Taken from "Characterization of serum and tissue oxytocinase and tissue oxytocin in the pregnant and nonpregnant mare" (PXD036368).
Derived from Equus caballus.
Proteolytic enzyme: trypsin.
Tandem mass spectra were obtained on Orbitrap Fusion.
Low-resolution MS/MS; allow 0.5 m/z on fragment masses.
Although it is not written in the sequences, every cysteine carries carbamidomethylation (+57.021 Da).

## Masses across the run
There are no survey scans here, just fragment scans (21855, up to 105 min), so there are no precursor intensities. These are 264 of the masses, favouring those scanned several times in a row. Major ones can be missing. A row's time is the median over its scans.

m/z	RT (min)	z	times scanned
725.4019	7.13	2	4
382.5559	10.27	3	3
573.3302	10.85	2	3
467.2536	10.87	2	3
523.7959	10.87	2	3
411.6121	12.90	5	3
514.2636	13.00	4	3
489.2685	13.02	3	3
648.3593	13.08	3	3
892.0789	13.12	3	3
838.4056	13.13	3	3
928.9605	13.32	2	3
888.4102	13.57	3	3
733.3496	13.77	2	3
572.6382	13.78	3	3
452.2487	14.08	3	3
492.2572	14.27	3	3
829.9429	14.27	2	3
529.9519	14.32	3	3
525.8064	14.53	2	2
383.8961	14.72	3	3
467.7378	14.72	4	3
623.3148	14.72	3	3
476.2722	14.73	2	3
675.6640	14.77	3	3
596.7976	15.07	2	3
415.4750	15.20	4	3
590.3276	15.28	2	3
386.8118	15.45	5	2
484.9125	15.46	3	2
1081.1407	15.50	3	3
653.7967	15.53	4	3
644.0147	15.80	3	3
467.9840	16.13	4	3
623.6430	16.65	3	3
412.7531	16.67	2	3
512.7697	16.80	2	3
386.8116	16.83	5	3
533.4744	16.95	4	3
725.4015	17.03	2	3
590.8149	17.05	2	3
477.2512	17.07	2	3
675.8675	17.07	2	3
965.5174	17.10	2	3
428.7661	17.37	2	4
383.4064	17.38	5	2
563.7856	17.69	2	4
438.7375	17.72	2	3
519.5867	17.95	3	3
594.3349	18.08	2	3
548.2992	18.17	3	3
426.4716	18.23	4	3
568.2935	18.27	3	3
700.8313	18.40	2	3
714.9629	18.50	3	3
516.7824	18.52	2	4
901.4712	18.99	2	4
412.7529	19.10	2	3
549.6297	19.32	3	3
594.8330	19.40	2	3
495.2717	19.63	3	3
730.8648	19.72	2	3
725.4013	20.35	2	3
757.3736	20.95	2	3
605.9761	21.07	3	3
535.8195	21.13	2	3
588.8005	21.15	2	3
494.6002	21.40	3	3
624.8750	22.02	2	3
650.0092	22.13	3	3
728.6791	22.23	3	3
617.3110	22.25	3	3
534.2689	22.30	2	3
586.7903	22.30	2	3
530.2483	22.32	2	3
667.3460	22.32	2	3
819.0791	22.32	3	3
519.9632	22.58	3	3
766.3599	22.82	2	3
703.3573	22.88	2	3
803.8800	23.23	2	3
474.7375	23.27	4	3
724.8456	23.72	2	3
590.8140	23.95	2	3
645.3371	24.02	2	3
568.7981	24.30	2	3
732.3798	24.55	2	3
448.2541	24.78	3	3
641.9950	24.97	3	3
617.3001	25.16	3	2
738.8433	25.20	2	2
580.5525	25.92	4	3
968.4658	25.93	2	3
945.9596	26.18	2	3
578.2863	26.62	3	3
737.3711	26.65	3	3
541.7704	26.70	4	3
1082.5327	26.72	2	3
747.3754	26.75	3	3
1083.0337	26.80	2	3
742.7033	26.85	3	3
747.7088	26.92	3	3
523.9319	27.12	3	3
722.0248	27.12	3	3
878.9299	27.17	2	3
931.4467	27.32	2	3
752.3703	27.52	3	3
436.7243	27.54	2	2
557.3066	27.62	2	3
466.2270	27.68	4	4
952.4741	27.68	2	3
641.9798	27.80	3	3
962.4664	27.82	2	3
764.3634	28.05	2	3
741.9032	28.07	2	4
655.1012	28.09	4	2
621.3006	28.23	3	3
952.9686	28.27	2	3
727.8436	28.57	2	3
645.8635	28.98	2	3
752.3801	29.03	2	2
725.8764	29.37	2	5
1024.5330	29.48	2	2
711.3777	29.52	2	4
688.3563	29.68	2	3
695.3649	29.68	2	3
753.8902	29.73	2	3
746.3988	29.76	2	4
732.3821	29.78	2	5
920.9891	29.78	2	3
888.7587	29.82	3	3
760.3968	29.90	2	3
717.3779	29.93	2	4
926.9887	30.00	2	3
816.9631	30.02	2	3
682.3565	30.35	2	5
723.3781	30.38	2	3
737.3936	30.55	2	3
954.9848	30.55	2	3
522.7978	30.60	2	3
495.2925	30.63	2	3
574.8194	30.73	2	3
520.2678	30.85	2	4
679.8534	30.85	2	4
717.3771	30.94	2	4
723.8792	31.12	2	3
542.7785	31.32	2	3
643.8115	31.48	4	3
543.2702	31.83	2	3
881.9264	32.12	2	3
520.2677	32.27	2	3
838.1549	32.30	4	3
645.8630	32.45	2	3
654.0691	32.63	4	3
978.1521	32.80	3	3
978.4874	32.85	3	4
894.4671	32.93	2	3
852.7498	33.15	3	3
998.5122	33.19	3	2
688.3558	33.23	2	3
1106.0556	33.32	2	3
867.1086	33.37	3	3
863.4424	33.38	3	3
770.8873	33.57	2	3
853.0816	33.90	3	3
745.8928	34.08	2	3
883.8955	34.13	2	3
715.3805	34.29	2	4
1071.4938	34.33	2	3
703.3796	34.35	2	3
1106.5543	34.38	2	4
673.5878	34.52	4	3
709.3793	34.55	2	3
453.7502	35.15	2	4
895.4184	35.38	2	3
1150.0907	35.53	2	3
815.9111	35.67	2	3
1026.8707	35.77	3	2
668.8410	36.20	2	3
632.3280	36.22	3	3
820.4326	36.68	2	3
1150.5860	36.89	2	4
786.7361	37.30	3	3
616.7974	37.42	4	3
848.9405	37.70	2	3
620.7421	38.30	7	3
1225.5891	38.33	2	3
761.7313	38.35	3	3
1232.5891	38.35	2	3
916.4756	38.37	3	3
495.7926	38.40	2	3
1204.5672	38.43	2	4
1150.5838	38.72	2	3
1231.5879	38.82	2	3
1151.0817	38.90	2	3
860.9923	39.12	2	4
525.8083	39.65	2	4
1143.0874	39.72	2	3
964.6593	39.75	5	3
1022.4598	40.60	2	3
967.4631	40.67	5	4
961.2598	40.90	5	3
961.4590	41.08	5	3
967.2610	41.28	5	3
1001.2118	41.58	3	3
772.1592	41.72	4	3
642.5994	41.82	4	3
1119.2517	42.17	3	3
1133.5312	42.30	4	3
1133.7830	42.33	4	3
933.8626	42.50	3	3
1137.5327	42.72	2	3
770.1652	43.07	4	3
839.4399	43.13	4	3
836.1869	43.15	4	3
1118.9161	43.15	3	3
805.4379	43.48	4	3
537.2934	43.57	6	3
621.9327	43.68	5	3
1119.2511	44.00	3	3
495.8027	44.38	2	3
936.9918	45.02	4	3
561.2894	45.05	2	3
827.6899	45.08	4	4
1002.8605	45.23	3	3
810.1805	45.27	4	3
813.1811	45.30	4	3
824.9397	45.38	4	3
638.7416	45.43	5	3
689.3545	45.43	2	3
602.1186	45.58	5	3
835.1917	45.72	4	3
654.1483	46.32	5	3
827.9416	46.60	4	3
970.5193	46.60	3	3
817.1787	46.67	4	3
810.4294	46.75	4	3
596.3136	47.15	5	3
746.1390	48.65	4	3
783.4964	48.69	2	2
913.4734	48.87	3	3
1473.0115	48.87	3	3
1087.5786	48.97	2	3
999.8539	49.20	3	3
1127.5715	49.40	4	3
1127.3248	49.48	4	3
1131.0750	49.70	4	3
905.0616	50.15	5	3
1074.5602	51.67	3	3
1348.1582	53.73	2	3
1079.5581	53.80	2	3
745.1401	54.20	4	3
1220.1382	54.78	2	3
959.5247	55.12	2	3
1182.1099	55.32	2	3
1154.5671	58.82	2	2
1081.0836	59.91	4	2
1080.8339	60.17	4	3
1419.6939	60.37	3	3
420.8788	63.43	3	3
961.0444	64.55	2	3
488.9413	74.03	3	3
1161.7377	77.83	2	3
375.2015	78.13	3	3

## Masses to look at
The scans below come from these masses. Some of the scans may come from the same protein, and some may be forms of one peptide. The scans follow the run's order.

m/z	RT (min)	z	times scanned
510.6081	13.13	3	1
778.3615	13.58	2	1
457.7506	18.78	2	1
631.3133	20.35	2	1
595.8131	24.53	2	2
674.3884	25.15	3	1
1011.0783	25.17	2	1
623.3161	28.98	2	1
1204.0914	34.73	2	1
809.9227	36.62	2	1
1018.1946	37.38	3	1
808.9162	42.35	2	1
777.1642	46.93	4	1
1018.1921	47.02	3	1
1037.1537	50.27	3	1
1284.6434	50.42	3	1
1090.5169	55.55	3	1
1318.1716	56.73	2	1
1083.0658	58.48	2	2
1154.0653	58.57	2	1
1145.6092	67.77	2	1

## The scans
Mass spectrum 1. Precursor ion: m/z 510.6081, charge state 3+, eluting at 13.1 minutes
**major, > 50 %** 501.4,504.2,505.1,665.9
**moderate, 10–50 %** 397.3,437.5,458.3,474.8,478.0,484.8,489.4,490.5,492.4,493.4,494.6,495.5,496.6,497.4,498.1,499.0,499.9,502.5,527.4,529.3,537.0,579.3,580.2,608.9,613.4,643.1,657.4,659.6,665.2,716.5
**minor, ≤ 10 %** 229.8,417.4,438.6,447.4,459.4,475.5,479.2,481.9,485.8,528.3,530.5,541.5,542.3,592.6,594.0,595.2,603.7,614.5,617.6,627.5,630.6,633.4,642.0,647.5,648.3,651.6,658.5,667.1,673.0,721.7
Fragment ions:
b9++ 501.4
b9-H2O++ 492.4
b10++ 537.0
y4+ 458.3
y5+ 529.3
y6+ 657.4
b8++ 437.5
b12++ or y12-H2O++ 643.1
y4+ iso1 459.4
y6+ iso1 658.5
y5+ iso1 530.5
Ranked matches:
#1 KVLATTQMQAPDAR (prob. 98%)

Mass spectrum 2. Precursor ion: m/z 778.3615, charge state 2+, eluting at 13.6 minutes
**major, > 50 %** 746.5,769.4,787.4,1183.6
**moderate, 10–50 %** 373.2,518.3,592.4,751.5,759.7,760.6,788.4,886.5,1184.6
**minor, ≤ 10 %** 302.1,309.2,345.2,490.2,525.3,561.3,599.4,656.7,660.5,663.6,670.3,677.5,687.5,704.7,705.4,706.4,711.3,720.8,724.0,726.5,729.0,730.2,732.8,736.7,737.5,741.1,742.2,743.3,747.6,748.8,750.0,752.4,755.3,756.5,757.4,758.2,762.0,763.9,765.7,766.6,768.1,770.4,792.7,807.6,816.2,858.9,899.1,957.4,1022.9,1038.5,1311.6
Fragment ions:
y9+ 787.4
y13+ 1183.6
y13+ iso1 1184.6
b4+ 373.2
y9+ iso1 788.4
y6+ 518.3
b8-H2O+ 751.5
y13++ 592.4
y10+ 886.5
y11+ 957.4
b7+ 670.3
b11+ 1038.5
y15+ 1311.6
b6+ 599.4
a4+ 345.2
b3+ 302.1
Ranked matches:
#1 M(+15.99)PGAPEAVPGDGAGASR (prob. 99%)

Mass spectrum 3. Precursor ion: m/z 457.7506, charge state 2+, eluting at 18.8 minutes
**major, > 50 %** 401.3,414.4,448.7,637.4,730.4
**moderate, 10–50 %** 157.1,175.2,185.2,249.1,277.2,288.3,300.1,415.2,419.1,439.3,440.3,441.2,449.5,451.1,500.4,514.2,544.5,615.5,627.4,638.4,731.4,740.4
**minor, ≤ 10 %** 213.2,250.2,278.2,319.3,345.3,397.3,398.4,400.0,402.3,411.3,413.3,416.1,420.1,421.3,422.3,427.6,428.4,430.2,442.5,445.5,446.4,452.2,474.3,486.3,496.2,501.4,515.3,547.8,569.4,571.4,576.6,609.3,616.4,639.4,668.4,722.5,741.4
Fragment ions:
y7++ 414.4
parent-H2O++ 448.7
y6+ 730.4
y3+ 401.3
y4+ 500.4
y5+ 615.5
y2+ 288.3
b4+ 415.2
b5+ 514.2
y6+ iso1 731.4
b2+ 185.2
b3+ 300.1
b6+ 627.4
y1+ 175.2
a2+ or y1-H2O+ 157.1
b7+ 740.4
y5+ iso1 616.4
b4-H2O+ 397.3
b5-H2O+ 496.2
a5+ 486.3
y4+ iso1 501.4
y3+ iso1 402.3
b7+ iso1 741.4
b7-H2O+ 722.5
b6-H2O+ 609.3
b5+ iso1 515.3
b4+ iso1 416.1
Ranked matches:
#1 SPDDVLIR (prob. 99%)

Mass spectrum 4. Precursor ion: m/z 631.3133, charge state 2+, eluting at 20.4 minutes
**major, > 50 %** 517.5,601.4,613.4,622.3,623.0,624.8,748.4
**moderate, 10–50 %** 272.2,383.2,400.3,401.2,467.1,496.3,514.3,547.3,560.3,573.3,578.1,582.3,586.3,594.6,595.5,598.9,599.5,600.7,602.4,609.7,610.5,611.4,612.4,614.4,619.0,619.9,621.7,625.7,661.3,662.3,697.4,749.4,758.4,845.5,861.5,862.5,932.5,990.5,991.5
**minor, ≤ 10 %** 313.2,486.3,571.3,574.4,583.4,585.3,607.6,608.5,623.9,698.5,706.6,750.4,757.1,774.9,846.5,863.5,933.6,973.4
Fragment ions:
parent-H2O++ 622.3
y6+ 748.4
b6+ 601.4
y9++ 517.5
b5+ 514.3
y7+ 861.5
b9+ 990.5
y2+ 272.2
y5+ 661.3
y8+ 932.5
y6+ iso1 749.4
b4-H2O+ or y3-NH3+ 383.2
y3+ 400.3
b6+ iso1 602.4
y4+ 547.3
y5+ iso1 662.3
b9+ iso1 991.5
b5-H2O+ 496.3
b7-H2O+ 697.4
b9-NH3+ 973.4
y8+ iso1 933.6
Ranked matches:
#1 DLTALSNM(+15.99)QPR (prob. 99%)

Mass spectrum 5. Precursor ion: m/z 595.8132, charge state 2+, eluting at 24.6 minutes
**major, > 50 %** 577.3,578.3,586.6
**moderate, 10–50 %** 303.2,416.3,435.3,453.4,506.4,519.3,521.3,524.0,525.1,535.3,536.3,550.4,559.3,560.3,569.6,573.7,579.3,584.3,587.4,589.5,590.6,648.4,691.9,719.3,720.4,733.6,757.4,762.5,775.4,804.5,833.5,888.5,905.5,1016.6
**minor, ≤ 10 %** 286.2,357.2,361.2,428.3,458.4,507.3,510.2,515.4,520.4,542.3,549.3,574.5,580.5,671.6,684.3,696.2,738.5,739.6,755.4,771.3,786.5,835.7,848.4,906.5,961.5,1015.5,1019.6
Fragment ions:
a6+ 577.3
parent-H2O++ 586.6
y3+ 416.3
b8+ 775.4
y8+ 905.5
y8++ 453.4
y7+ 804.5
y6+ 733.6
b8-H2O+ 757.4
y2+ 303.2
b9+ 888.5
b10+ 1016.6
y4+ 515.4
b3+ 286.2
y8+ iso1 906.5
b5+ 458.4
Ranked matches:
#1 DGLTAM(+15.99)AVLQR (prob. 99%)

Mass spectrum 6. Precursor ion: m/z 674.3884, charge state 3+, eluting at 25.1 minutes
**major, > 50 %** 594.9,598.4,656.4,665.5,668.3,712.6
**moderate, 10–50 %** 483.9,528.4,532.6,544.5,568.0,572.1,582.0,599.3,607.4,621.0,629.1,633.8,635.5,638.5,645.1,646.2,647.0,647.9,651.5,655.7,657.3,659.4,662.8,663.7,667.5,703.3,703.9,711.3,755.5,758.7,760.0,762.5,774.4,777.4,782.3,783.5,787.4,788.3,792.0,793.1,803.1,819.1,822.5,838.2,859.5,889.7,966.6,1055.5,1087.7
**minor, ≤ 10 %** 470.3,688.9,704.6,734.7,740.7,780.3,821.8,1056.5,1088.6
Fragment ions:
parent-H2O+++ 668.3
y5+ 598.4
b13++ 712.6
y9++ 483.9
y9+ 966.6
b9++ 528.4
b9+ 1055.5
b7-H2O+ 822.5
b9+ iso1 1056.5
Ranked matches:
#1 KIQTQLQTNPSAIPVINR (prob. 90%)

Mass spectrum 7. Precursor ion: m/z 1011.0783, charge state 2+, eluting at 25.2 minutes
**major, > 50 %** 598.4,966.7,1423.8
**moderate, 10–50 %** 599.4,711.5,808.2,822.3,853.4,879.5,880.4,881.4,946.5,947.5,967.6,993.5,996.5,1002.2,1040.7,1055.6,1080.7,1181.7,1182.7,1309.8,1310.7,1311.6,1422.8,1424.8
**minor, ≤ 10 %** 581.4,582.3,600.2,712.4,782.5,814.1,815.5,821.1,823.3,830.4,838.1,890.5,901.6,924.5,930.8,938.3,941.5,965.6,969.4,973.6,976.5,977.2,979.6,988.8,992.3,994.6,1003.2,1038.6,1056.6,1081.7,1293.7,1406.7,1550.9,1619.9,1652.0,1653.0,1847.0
Same neutral mass as scan 6, at another charge and at about the same time. The peaks in common include that scan's b9+, y5+ and y9+.
Fragment ions:
y5+ 598.4
b13+ 1423.8
y9+ 966.7
parent-H2O++ 1002.2
b13+ iso1 1424.8
b9+ 1055.6
y9+ iso1 967.6
y6+ 711.5
y13+ 1422.8
y11+ 1181.7
b5+ 599.4
b12+ 1310.7
y12+ 1309.8
y10+ 1080.7
y11+ iso1 1182.7
b12+ iso1 1311.6
b9+ iso1 1056.6
y10+ iso1 1081.7
b8-NH3+ or b17++ 924.5
b8+ 941.5
b5-NH3+ or y11-H2O++ 582.3
b9-NH3+ 1038.6
b13-NH3+ 1406.7
b17+ 1847.0
y14+ 1550.9
y7+ 782.5
y15+ iso1 1653.0
y16++ 890.5
y15+ 1652.0
b15+ 1619.9
b12-NH3+ 1293.7
b5+ iso1 600.2
Ranked matches:
#1 KIQTQLQTNPSAIPVINR (prob. 99%)

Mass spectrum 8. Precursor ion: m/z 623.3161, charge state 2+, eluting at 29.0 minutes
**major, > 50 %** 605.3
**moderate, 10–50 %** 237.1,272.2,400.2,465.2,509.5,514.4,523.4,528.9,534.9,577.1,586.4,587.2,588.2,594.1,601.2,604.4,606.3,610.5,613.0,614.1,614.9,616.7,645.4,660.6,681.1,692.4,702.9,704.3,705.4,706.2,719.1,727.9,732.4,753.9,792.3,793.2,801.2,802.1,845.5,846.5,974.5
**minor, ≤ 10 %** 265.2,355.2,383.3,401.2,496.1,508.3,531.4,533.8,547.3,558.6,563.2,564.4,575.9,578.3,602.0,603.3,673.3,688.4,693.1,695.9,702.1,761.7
Against scan 4, this peptide measures about 15.99 Da lighter. The peaks in common include that scan's b5+, y2+ and y3+. Moved by the same mass: scan 4's b9+ to 974.5, y4+ to 531.4, y5+ to 645.4, y6+ to 732.4, y7+ to 845.5.
Fragment ions:
b9+ 974.5
y6+ 732.4
y2+ 272.2
y9++ 509.5
y7+ 845.5
y3+ 400.2
b5+ 514.4
y5+ 645.4
b4-H2O+ or y3-NH3+ 383.3
y4+ 531.4
b4+ 401.2
Ranked matches:
#1 DLTALSNMQPR (prob. 99%)

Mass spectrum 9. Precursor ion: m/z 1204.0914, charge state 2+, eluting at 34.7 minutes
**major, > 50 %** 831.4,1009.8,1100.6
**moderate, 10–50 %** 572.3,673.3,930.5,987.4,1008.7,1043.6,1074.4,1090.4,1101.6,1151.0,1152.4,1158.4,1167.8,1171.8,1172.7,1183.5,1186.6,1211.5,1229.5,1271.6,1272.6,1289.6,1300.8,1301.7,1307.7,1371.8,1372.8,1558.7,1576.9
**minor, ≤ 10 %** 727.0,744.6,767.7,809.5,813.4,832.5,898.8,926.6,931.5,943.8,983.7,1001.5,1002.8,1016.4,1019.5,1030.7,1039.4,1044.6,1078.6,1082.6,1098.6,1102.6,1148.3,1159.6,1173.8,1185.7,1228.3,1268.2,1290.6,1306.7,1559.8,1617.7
Fragment ions:
y12+ 1100.6
y9+ 831.4
y15+ 1371.8
y12+ iso1 1101.6
b13-H2O+ 1289.6
y14+ 1300.8
y10+ 930.5
y14+ iso1 1301.7
b16+ 1576.9
y7+ 673.3
y15+ iso1 1372.8
y6+ 572.3
y11+ 1043.6
b13+ 1307.7
b11-NH3+ 1090.4
y11+ iso1 1044.6
y10+ iso1 931.5
y9-H2O+ 813.4
y12-H2O+ 1082.6
b10-NH3+ 1019.5
Ranked matches:
#1 SFVASNDESVATVGLVSATGPGGER (prob. 90%)

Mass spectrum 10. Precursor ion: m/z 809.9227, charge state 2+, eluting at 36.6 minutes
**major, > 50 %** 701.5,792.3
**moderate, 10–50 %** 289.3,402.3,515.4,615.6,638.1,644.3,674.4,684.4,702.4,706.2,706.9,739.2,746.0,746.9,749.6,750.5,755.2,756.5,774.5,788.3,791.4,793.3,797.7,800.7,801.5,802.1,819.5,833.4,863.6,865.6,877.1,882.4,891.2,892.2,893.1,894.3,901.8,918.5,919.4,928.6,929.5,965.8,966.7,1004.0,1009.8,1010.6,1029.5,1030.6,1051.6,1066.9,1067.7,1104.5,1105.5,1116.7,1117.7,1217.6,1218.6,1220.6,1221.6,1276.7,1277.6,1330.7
Fragment ions:
y5+ 701.5
y4+ 515.4
b9+ 918.5
y3+ 402.3
b11+ 1217.6
b10+ 1104.5
y9+ 1116.7
y10+ 1276.7
y5+ iso1 702.4
b11+ iso1 1218.6
b10+ iso1 1105.5
y11++ 674.4
b9+ iso1 919.4
b8+ 819.5
b12+ 1330.7
y8+ 1029.5
y9+ iso1 1117.7
y10+ iso1 1277.6
a8+ 791.4
y2+ 289.3
y7+ 928.6
y5-NH3+ 684.4
Ranked matches:
#1 TGLACSTQVWILNR (prob. 99%)

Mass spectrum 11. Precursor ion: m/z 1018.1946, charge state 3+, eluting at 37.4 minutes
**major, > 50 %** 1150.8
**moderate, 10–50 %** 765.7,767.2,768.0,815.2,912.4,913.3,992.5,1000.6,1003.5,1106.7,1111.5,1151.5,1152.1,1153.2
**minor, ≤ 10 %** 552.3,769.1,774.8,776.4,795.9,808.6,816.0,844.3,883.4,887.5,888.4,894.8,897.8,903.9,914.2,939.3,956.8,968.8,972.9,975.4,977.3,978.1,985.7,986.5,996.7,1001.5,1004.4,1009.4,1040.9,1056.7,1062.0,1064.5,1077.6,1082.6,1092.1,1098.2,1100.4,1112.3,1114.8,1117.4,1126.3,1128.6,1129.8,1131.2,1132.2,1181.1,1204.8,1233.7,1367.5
Fragment ions: none made
Ranked matches: unassigned

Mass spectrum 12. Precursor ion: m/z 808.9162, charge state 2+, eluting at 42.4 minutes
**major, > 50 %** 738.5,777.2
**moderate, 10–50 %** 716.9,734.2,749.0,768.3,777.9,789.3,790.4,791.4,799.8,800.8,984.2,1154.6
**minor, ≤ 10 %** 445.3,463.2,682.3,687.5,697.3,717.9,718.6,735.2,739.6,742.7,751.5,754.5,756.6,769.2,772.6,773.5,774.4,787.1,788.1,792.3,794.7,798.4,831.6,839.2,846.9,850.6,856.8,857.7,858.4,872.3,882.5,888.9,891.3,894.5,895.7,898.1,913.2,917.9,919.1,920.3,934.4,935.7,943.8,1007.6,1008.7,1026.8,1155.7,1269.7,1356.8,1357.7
Fragment ions:
parent-H2O++ 799.8
y9+ 1154.6
y7+ 894.5
y8+ 1007.6
y11+ 1356.8
y9+ iso1 1155.7
y10+ 1269.7
b4-H2O+ 445.3
b4+ 463.2
Ranked matches:
#1 M(+15.99)LSDFLTEELFKK (prob. 90%)

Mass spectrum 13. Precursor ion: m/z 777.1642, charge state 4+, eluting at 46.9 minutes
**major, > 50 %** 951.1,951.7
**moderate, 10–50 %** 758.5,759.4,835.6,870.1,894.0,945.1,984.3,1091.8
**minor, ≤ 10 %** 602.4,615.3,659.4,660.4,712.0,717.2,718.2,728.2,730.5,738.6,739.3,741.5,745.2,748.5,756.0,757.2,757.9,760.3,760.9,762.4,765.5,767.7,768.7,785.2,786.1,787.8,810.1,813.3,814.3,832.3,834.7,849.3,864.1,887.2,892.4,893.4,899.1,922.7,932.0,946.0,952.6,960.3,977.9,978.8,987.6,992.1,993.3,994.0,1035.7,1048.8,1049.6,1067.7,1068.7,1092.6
Fragment ions: none made
Ranked matches: no confident match

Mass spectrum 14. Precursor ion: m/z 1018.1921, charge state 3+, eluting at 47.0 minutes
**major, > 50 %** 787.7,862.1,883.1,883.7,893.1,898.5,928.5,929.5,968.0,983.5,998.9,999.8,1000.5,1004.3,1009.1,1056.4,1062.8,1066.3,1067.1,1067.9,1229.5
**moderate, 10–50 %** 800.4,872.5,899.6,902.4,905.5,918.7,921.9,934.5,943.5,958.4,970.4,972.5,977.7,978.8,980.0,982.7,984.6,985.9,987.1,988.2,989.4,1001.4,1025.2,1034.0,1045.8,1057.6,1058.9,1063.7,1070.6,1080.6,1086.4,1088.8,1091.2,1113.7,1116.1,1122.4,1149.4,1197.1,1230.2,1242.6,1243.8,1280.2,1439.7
Fragment ions:
b20++ 1062.8
b19++ or y27+++ 998.9
y22++ 1229.5
y8+ 928.5
y9+ 1056.4
b17++ 905.5
y11+ 1242.6
b21++ 1091.2
y9+ iso1 1057.6
y17-H2O++ 977.7
b11+ 1080.6
Ranked matches:
#1 GTSLHVGSDLLKFEEPVSVQGPGTFFFR via the M+1 peak (prob. 80%)

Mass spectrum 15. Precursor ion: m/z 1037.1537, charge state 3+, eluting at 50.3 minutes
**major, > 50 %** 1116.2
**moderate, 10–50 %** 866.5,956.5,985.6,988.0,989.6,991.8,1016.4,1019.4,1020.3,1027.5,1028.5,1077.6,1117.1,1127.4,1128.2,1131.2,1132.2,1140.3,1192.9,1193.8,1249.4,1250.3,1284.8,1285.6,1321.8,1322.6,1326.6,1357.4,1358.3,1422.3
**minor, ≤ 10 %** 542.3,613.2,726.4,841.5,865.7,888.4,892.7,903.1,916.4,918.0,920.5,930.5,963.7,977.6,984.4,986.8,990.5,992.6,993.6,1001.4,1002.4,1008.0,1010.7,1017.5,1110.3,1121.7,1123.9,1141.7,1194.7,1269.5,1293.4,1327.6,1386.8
Fragment ions:
y23++ 1321.8
b18++ 985.6
y8+ 956.5
b22++ or y20++ 1192.9
y24++ 1357.4
y9+ 1027.5
b24++ 1284.8
y12+ 1326.6
b20++ 1077.6
b23++ or y21++ 1249.4
y15++ 865.7
b16++ 892.7
y4+ 542.3
y12+ iso1 1327.6
y6+ 726.4
y22++ 1293.4
b26++ 1386.8
y5+ 613.2
y11+ 1269.5
y7+ 841.5
b9+ 888.4
Ranked matches:
#1 GPLEAGSLYEM(+15.99)DTKFQGELADDLAGFYR (prob. 99%)

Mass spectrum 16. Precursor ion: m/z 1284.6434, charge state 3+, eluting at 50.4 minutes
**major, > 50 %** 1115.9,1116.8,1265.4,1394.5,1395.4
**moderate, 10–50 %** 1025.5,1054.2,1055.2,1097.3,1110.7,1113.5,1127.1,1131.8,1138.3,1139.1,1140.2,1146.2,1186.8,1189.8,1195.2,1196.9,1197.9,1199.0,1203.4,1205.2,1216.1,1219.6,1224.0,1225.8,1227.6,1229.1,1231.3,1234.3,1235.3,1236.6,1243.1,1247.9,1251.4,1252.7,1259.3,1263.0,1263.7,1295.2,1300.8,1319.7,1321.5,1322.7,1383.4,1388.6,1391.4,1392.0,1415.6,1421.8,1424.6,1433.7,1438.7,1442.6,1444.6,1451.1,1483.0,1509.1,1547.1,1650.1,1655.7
Fragment ions: none made
Ranked matches: none found

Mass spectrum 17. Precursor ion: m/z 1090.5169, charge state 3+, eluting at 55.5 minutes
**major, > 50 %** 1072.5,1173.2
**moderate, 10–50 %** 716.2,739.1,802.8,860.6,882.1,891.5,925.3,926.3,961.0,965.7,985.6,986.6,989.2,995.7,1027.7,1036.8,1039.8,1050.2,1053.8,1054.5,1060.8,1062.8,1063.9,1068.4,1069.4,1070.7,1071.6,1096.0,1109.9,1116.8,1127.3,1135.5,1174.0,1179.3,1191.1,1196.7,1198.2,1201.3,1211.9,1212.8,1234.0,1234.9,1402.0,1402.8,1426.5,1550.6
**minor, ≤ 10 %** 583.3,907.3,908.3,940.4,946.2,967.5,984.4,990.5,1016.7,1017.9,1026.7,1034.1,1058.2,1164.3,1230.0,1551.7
Fragment ions:
y21++ 1173.2
b8+ 925.3
b26-H2O++ 1402.0
y14++ 860.6
y19++ 1068.4
b8+ iso1 926.3
y7+ 891.5
b15+ 1550.6
b6+ 739.1
b10+ 1135.5
y17++ 989.2
b8-H2O+ 907.3
y8+ 990.5
b15+ iso1 1551.7
b18++ 946.2
Ranked matches:
#1 M(+15.99)YPTDDSVPLSAGTVDQPLFEVIQEAM(+15.99)QR (prob. 90%)

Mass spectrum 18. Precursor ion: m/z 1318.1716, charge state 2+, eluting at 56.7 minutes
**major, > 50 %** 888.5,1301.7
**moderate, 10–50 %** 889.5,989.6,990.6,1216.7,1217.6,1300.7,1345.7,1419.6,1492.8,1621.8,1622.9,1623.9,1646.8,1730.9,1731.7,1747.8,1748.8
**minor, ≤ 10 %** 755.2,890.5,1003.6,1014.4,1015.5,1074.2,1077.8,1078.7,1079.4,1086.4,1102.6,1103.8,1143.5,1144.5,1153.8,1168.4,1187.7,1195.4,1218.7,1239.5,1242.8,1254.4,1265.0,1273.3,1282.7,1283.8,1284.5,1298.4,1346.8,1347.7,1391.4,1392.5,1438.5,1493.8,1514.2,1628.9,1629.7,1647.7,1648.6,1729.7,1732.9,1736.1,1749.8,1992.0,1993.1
Fragment ions:
y8+ 888.5
y9+ 989.6
y8+ iso1 889.5
b15+ 1747.8
b15+ iso1 1748.8
y9+ iso1 990.6
y14+ iso1 1622.9
b14+ 1646.8
y13+ 1492.8
y14+ 1621.8
y11+ 1216.7
b12+ 1419.6
y12+ 1345.7
b9+ 1014.4
b15-H2O+ 1729.7
y13+ iso1 1493.8
b14+ iso1 1647.7
b10+ 1143.5
y12+ iso1 1346.8
b14-NH3+ 1629.7
b7-NH3+ 755.2
y10+ 1102.6
y17+ 1992.0
b9+ iso1 1015.5
Ranked matches:
#1 GPNEFVQEIEFENLTPGSVIIFR (prob. 90%)

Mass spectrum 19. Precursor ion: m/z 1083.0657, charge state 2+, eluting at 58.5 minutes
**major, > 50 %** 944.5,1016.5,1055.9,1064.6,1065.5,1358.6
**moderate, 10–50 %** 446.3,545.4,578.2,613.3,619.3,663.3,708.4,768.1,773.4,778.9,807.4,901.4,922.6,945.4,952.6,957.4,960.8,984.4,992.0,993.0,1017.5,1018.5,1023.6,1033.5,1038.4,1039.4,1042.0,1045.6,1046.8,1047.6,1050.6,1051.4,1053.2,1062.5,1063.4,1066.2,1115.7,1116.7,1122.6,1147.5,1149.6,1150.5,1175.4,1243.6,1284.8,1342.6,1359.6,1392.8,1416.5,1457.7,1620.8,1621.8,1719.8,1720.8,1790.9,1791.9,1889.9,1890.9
Fragment ions:
y12+ 1358.6
y9+ 1016.5
y15+ 1719.8
y14+ 1620.8
y14+ iso1 1621.8
b7+ 807.4
y5+ or b5+ 545.4
b17+ 1889.9
y15+ iso1 1720.8
y12+ iso1 1359.6
y4+ or b4+ 446.3
y11+ 1243.6
y13+ 1457.7
b17+ iso1 1890.9
b10+ 1149.6
y7+ 773.4
b10+ iso1 1150.5
b9+ 1050.6
y10+ 1115.7
y8+ 901.4
y9+ iso1 1017.5
b16+ iso1 1791.9
b16+ 1790.9
b8+ 922.6
b9-NH3+ 1033.5
b12+ 1392.8
b6+ 708.4
Ranked matches:
#1 GFIQVYVDQVDQDIVAVTR (prob. 99%)

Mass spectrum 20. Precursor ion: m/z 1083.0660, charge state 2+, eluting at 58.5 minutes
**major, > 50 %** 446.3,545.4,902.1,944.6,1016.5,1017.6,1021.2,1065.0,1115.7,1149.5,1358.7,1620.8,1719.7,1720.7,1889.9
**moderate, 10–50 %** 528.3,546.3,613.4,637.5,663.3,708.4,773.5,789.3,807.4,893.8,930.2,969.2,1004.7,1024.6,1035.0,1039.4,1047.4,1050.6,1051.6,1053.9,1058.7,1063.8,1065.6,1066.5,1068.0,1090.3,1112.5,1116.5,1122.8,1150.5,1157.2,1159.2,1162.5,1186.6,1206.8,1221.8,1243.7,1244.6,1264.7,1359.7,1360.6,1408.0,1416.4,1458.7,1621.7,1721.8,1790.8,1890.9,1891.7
The same precursor as scan 19 and at about the same time. Recurring here: that scan's b16+, b17+, y7+, y9+, y10+, y11+, y12+ and y14+.
Fragment ions:
y12+ 1358.7
y9+ 1016.5
y15+ or b15+ 1719.7
y10+ 1115.7
b10+ 1149.5
y4+ or b4+ 446.3
y14+ 1620.8
b17+ 1889.9
y5+ 545.4
y12+ iso1 1359.7
b17+ iso1 1890.9
b7+ 807.4
y14+ iso1 1621.7
y7+ 773.5
b10+ iso1 1150.5
b9+ 1050.6
b11+ 1264.7
b16+ 1790.8
y11-H2O++ 613.4
y11+ 1243.7
y10+ iso1 1116.5
b6+ 708.4
b5-NH3+ or y5-NH3+ 528.3
b7-H2O+ 789.3
Ranked matches:
#1 GFIQVYVDQVDQDIVAVTR (prob. 99%)

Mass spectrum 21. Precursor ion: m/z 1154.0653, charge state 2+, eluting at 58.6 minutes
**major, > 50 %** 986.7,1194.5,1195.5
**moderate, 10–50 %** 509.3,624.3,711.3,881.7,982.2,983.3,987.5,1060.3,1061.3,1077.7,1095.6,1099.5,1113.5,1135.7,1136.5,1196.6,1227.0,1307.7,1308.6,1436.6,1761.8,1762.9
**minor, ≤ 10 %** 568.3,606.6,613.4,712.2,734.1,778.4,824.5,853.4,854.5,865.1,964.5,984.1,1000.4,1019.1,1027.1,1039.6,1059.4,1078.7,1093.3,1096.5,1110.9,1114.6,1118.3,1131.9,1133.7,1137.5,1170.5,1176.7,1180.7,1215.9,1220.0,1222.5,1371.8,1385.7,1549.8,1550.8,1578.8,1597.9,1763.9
Fragment ions:
y17++ 986.7
y10+ 1194.5
y10+ iso1 1195.5
y18++ 1060.3
y15++ 881.7
y15+ 1761.8
y15+ iso1 1762.9
y11+ 1307.7
y6+ 711.3
b10+ 1113.5
b10-H2O+ 1095.6
y12+ 1436.6
y4+ 509.3
y5+ 624.3
y11+ iso1 1308.6
y19++ 1110.9
b10-H2O+ iso1 1096.5
b14-H2O+ 1578.8
y13+ 1549.8
b10+ iso1 1114.6
b9+ 1000.4
y7+ 824.5
y6+ iso1 712.2
y10-H2O+ 1176.7
b8-H2O+ 853.4
y13+ iso1 1550.8
Ranked matches:
#1 STFPLPDLELPSWLSN(+0.98)GNYR (prob. 95%)

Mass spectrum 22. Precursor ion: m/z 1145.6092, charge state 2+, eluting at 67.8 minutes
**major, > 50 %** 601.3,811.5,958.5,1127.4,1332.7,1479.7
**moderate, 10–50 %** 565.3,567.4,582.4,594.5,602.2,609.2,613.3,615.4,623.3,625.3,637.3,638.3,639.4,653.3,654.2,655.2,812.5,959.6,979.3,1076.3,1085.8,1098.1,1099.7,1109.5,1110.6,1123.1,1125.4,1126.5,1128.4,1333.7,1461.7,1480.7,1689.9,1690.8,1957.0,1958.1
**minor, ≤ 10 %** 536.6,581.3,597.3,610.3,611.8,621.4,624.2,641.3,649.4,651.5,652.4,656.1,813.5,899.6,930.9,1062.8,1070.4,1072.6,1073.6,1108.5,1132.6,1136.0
Fragment ions:
b13+ 1479.7
b12+ 1332.7
y9+ 958.5
y6+ 601.3
y8+ 811.5
b15+ 1689.9
b13+ iso1 1480.7
b15+ iso1 1690.8
b12+ iso1 1333.7
b18+ 1957.0
b18+ iso1 1958.1
y8+ iso1 812.5
b13-H2O+ 1461.7
y9+ iso1 959.6
y6+ iso1 602.2
b5-H2O+ 581.3
b10+ 1132.6
Ranked matches:
#1 ALREEVESFASLFPLPGLPAF (prob. 90%)

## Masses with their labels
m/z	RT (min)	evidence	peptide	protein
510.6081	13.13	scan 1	KVLATTQMQAPDAR	Aminopeptidase (A0A3Q2KXH2)
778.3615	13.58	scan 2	M(+15.99)PGAPEAVPGDGAGASR	ROCK2
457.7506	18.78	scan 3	SPDDVLIR	Aminopeptidase (A0A3Q2KXH2)
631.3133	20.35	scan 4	DLTALSNM(+15.99)QPR	Aminopeptidase (A0A3Q2KXH2)
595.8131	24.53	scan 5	DGLTAM(+15.99)AVLQR	PLXNB2
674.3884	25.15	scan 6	KIQTQLQTNPSAIPVINR	Aminopeptidase (A0A3Q2KXH2)
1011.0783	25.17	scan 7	KIQTQLQTNPSAIPVINR	Aminopeptidase (A0A3Q2KXH2)
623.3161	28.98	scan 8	DLTALSNMQPR	Aminopeptidase (A0A3Q2KXH2)
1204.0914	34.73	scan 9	SFVASNDESVATVGLVSATGPGGER	PLXNB2
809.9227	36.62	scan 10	TGLACSTQVWILNR	Aminopeptidase (A0A3Q2KXH2)
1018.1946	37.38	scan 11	unassigned	-
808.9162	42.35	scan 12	M(+15.99)LSDFLTEELFKK	Aminopeptidase (A0A3Q2KXH2)
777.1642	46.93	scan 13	unassigned	-
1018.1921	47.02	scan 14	GTSLHVGSDLLKFEEPVSVQGPGTFFFR via the M+1 peak (uncertain)	PLXNB2, if the peptide is right
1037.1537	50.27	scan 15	GPLEAGSLYEM(+15.99)DTKFQGELADDLAGFYR	Aminopeptidase (A0A3Q2KXH2)
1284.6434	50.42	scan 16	unassigned	-
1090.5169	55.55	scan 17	M(+15.99)YPTDDSVPLSAGTVDQPLFEVIQEAM(+15.99)QR	AGL
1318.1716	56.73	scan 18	GPNEFVQEIEFENLTPGSVIIFR	AGL
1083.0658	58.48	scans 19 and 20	GFIQVYVDQVDQDIVAVTR	AGL
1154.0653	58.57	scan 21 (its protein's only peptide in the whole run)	STFPLPDLELPSWLSN(+0.98)GNYR	GM2A (rests on one peptide)
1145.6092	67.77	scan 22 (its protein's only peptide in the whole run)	ALREEVESFASLFPLPGLPAF	SHMT1 (rests on one peptide)

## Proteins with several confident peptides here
- Scans 1, 3, 4, 6, 7, 8, 10, 12 and 15: 7 peptides of Aminopeptidase (LOC111767504, A0A3Q2KXH2). These scans cover residues 166-193, 203-216, 240-250, 292-299, 484-496, 641-658 and 830-843 of its 967 residues.
- Scans 5 and 9: 2 peptides of Plexin-B2 (PLXNB2, A0A3Q2HFV7). These scans cover residues 460-484 and 697-707 of its 2159 residues. Scan 14 may belong here too.
- Scans 17, 18, 19 and 20: 3 peptides of Glycogen debranching enzyme (AGL, A8BQB4). These scans cover residues 717-735, 828-850 and 1183-1211 of its 1533 residues.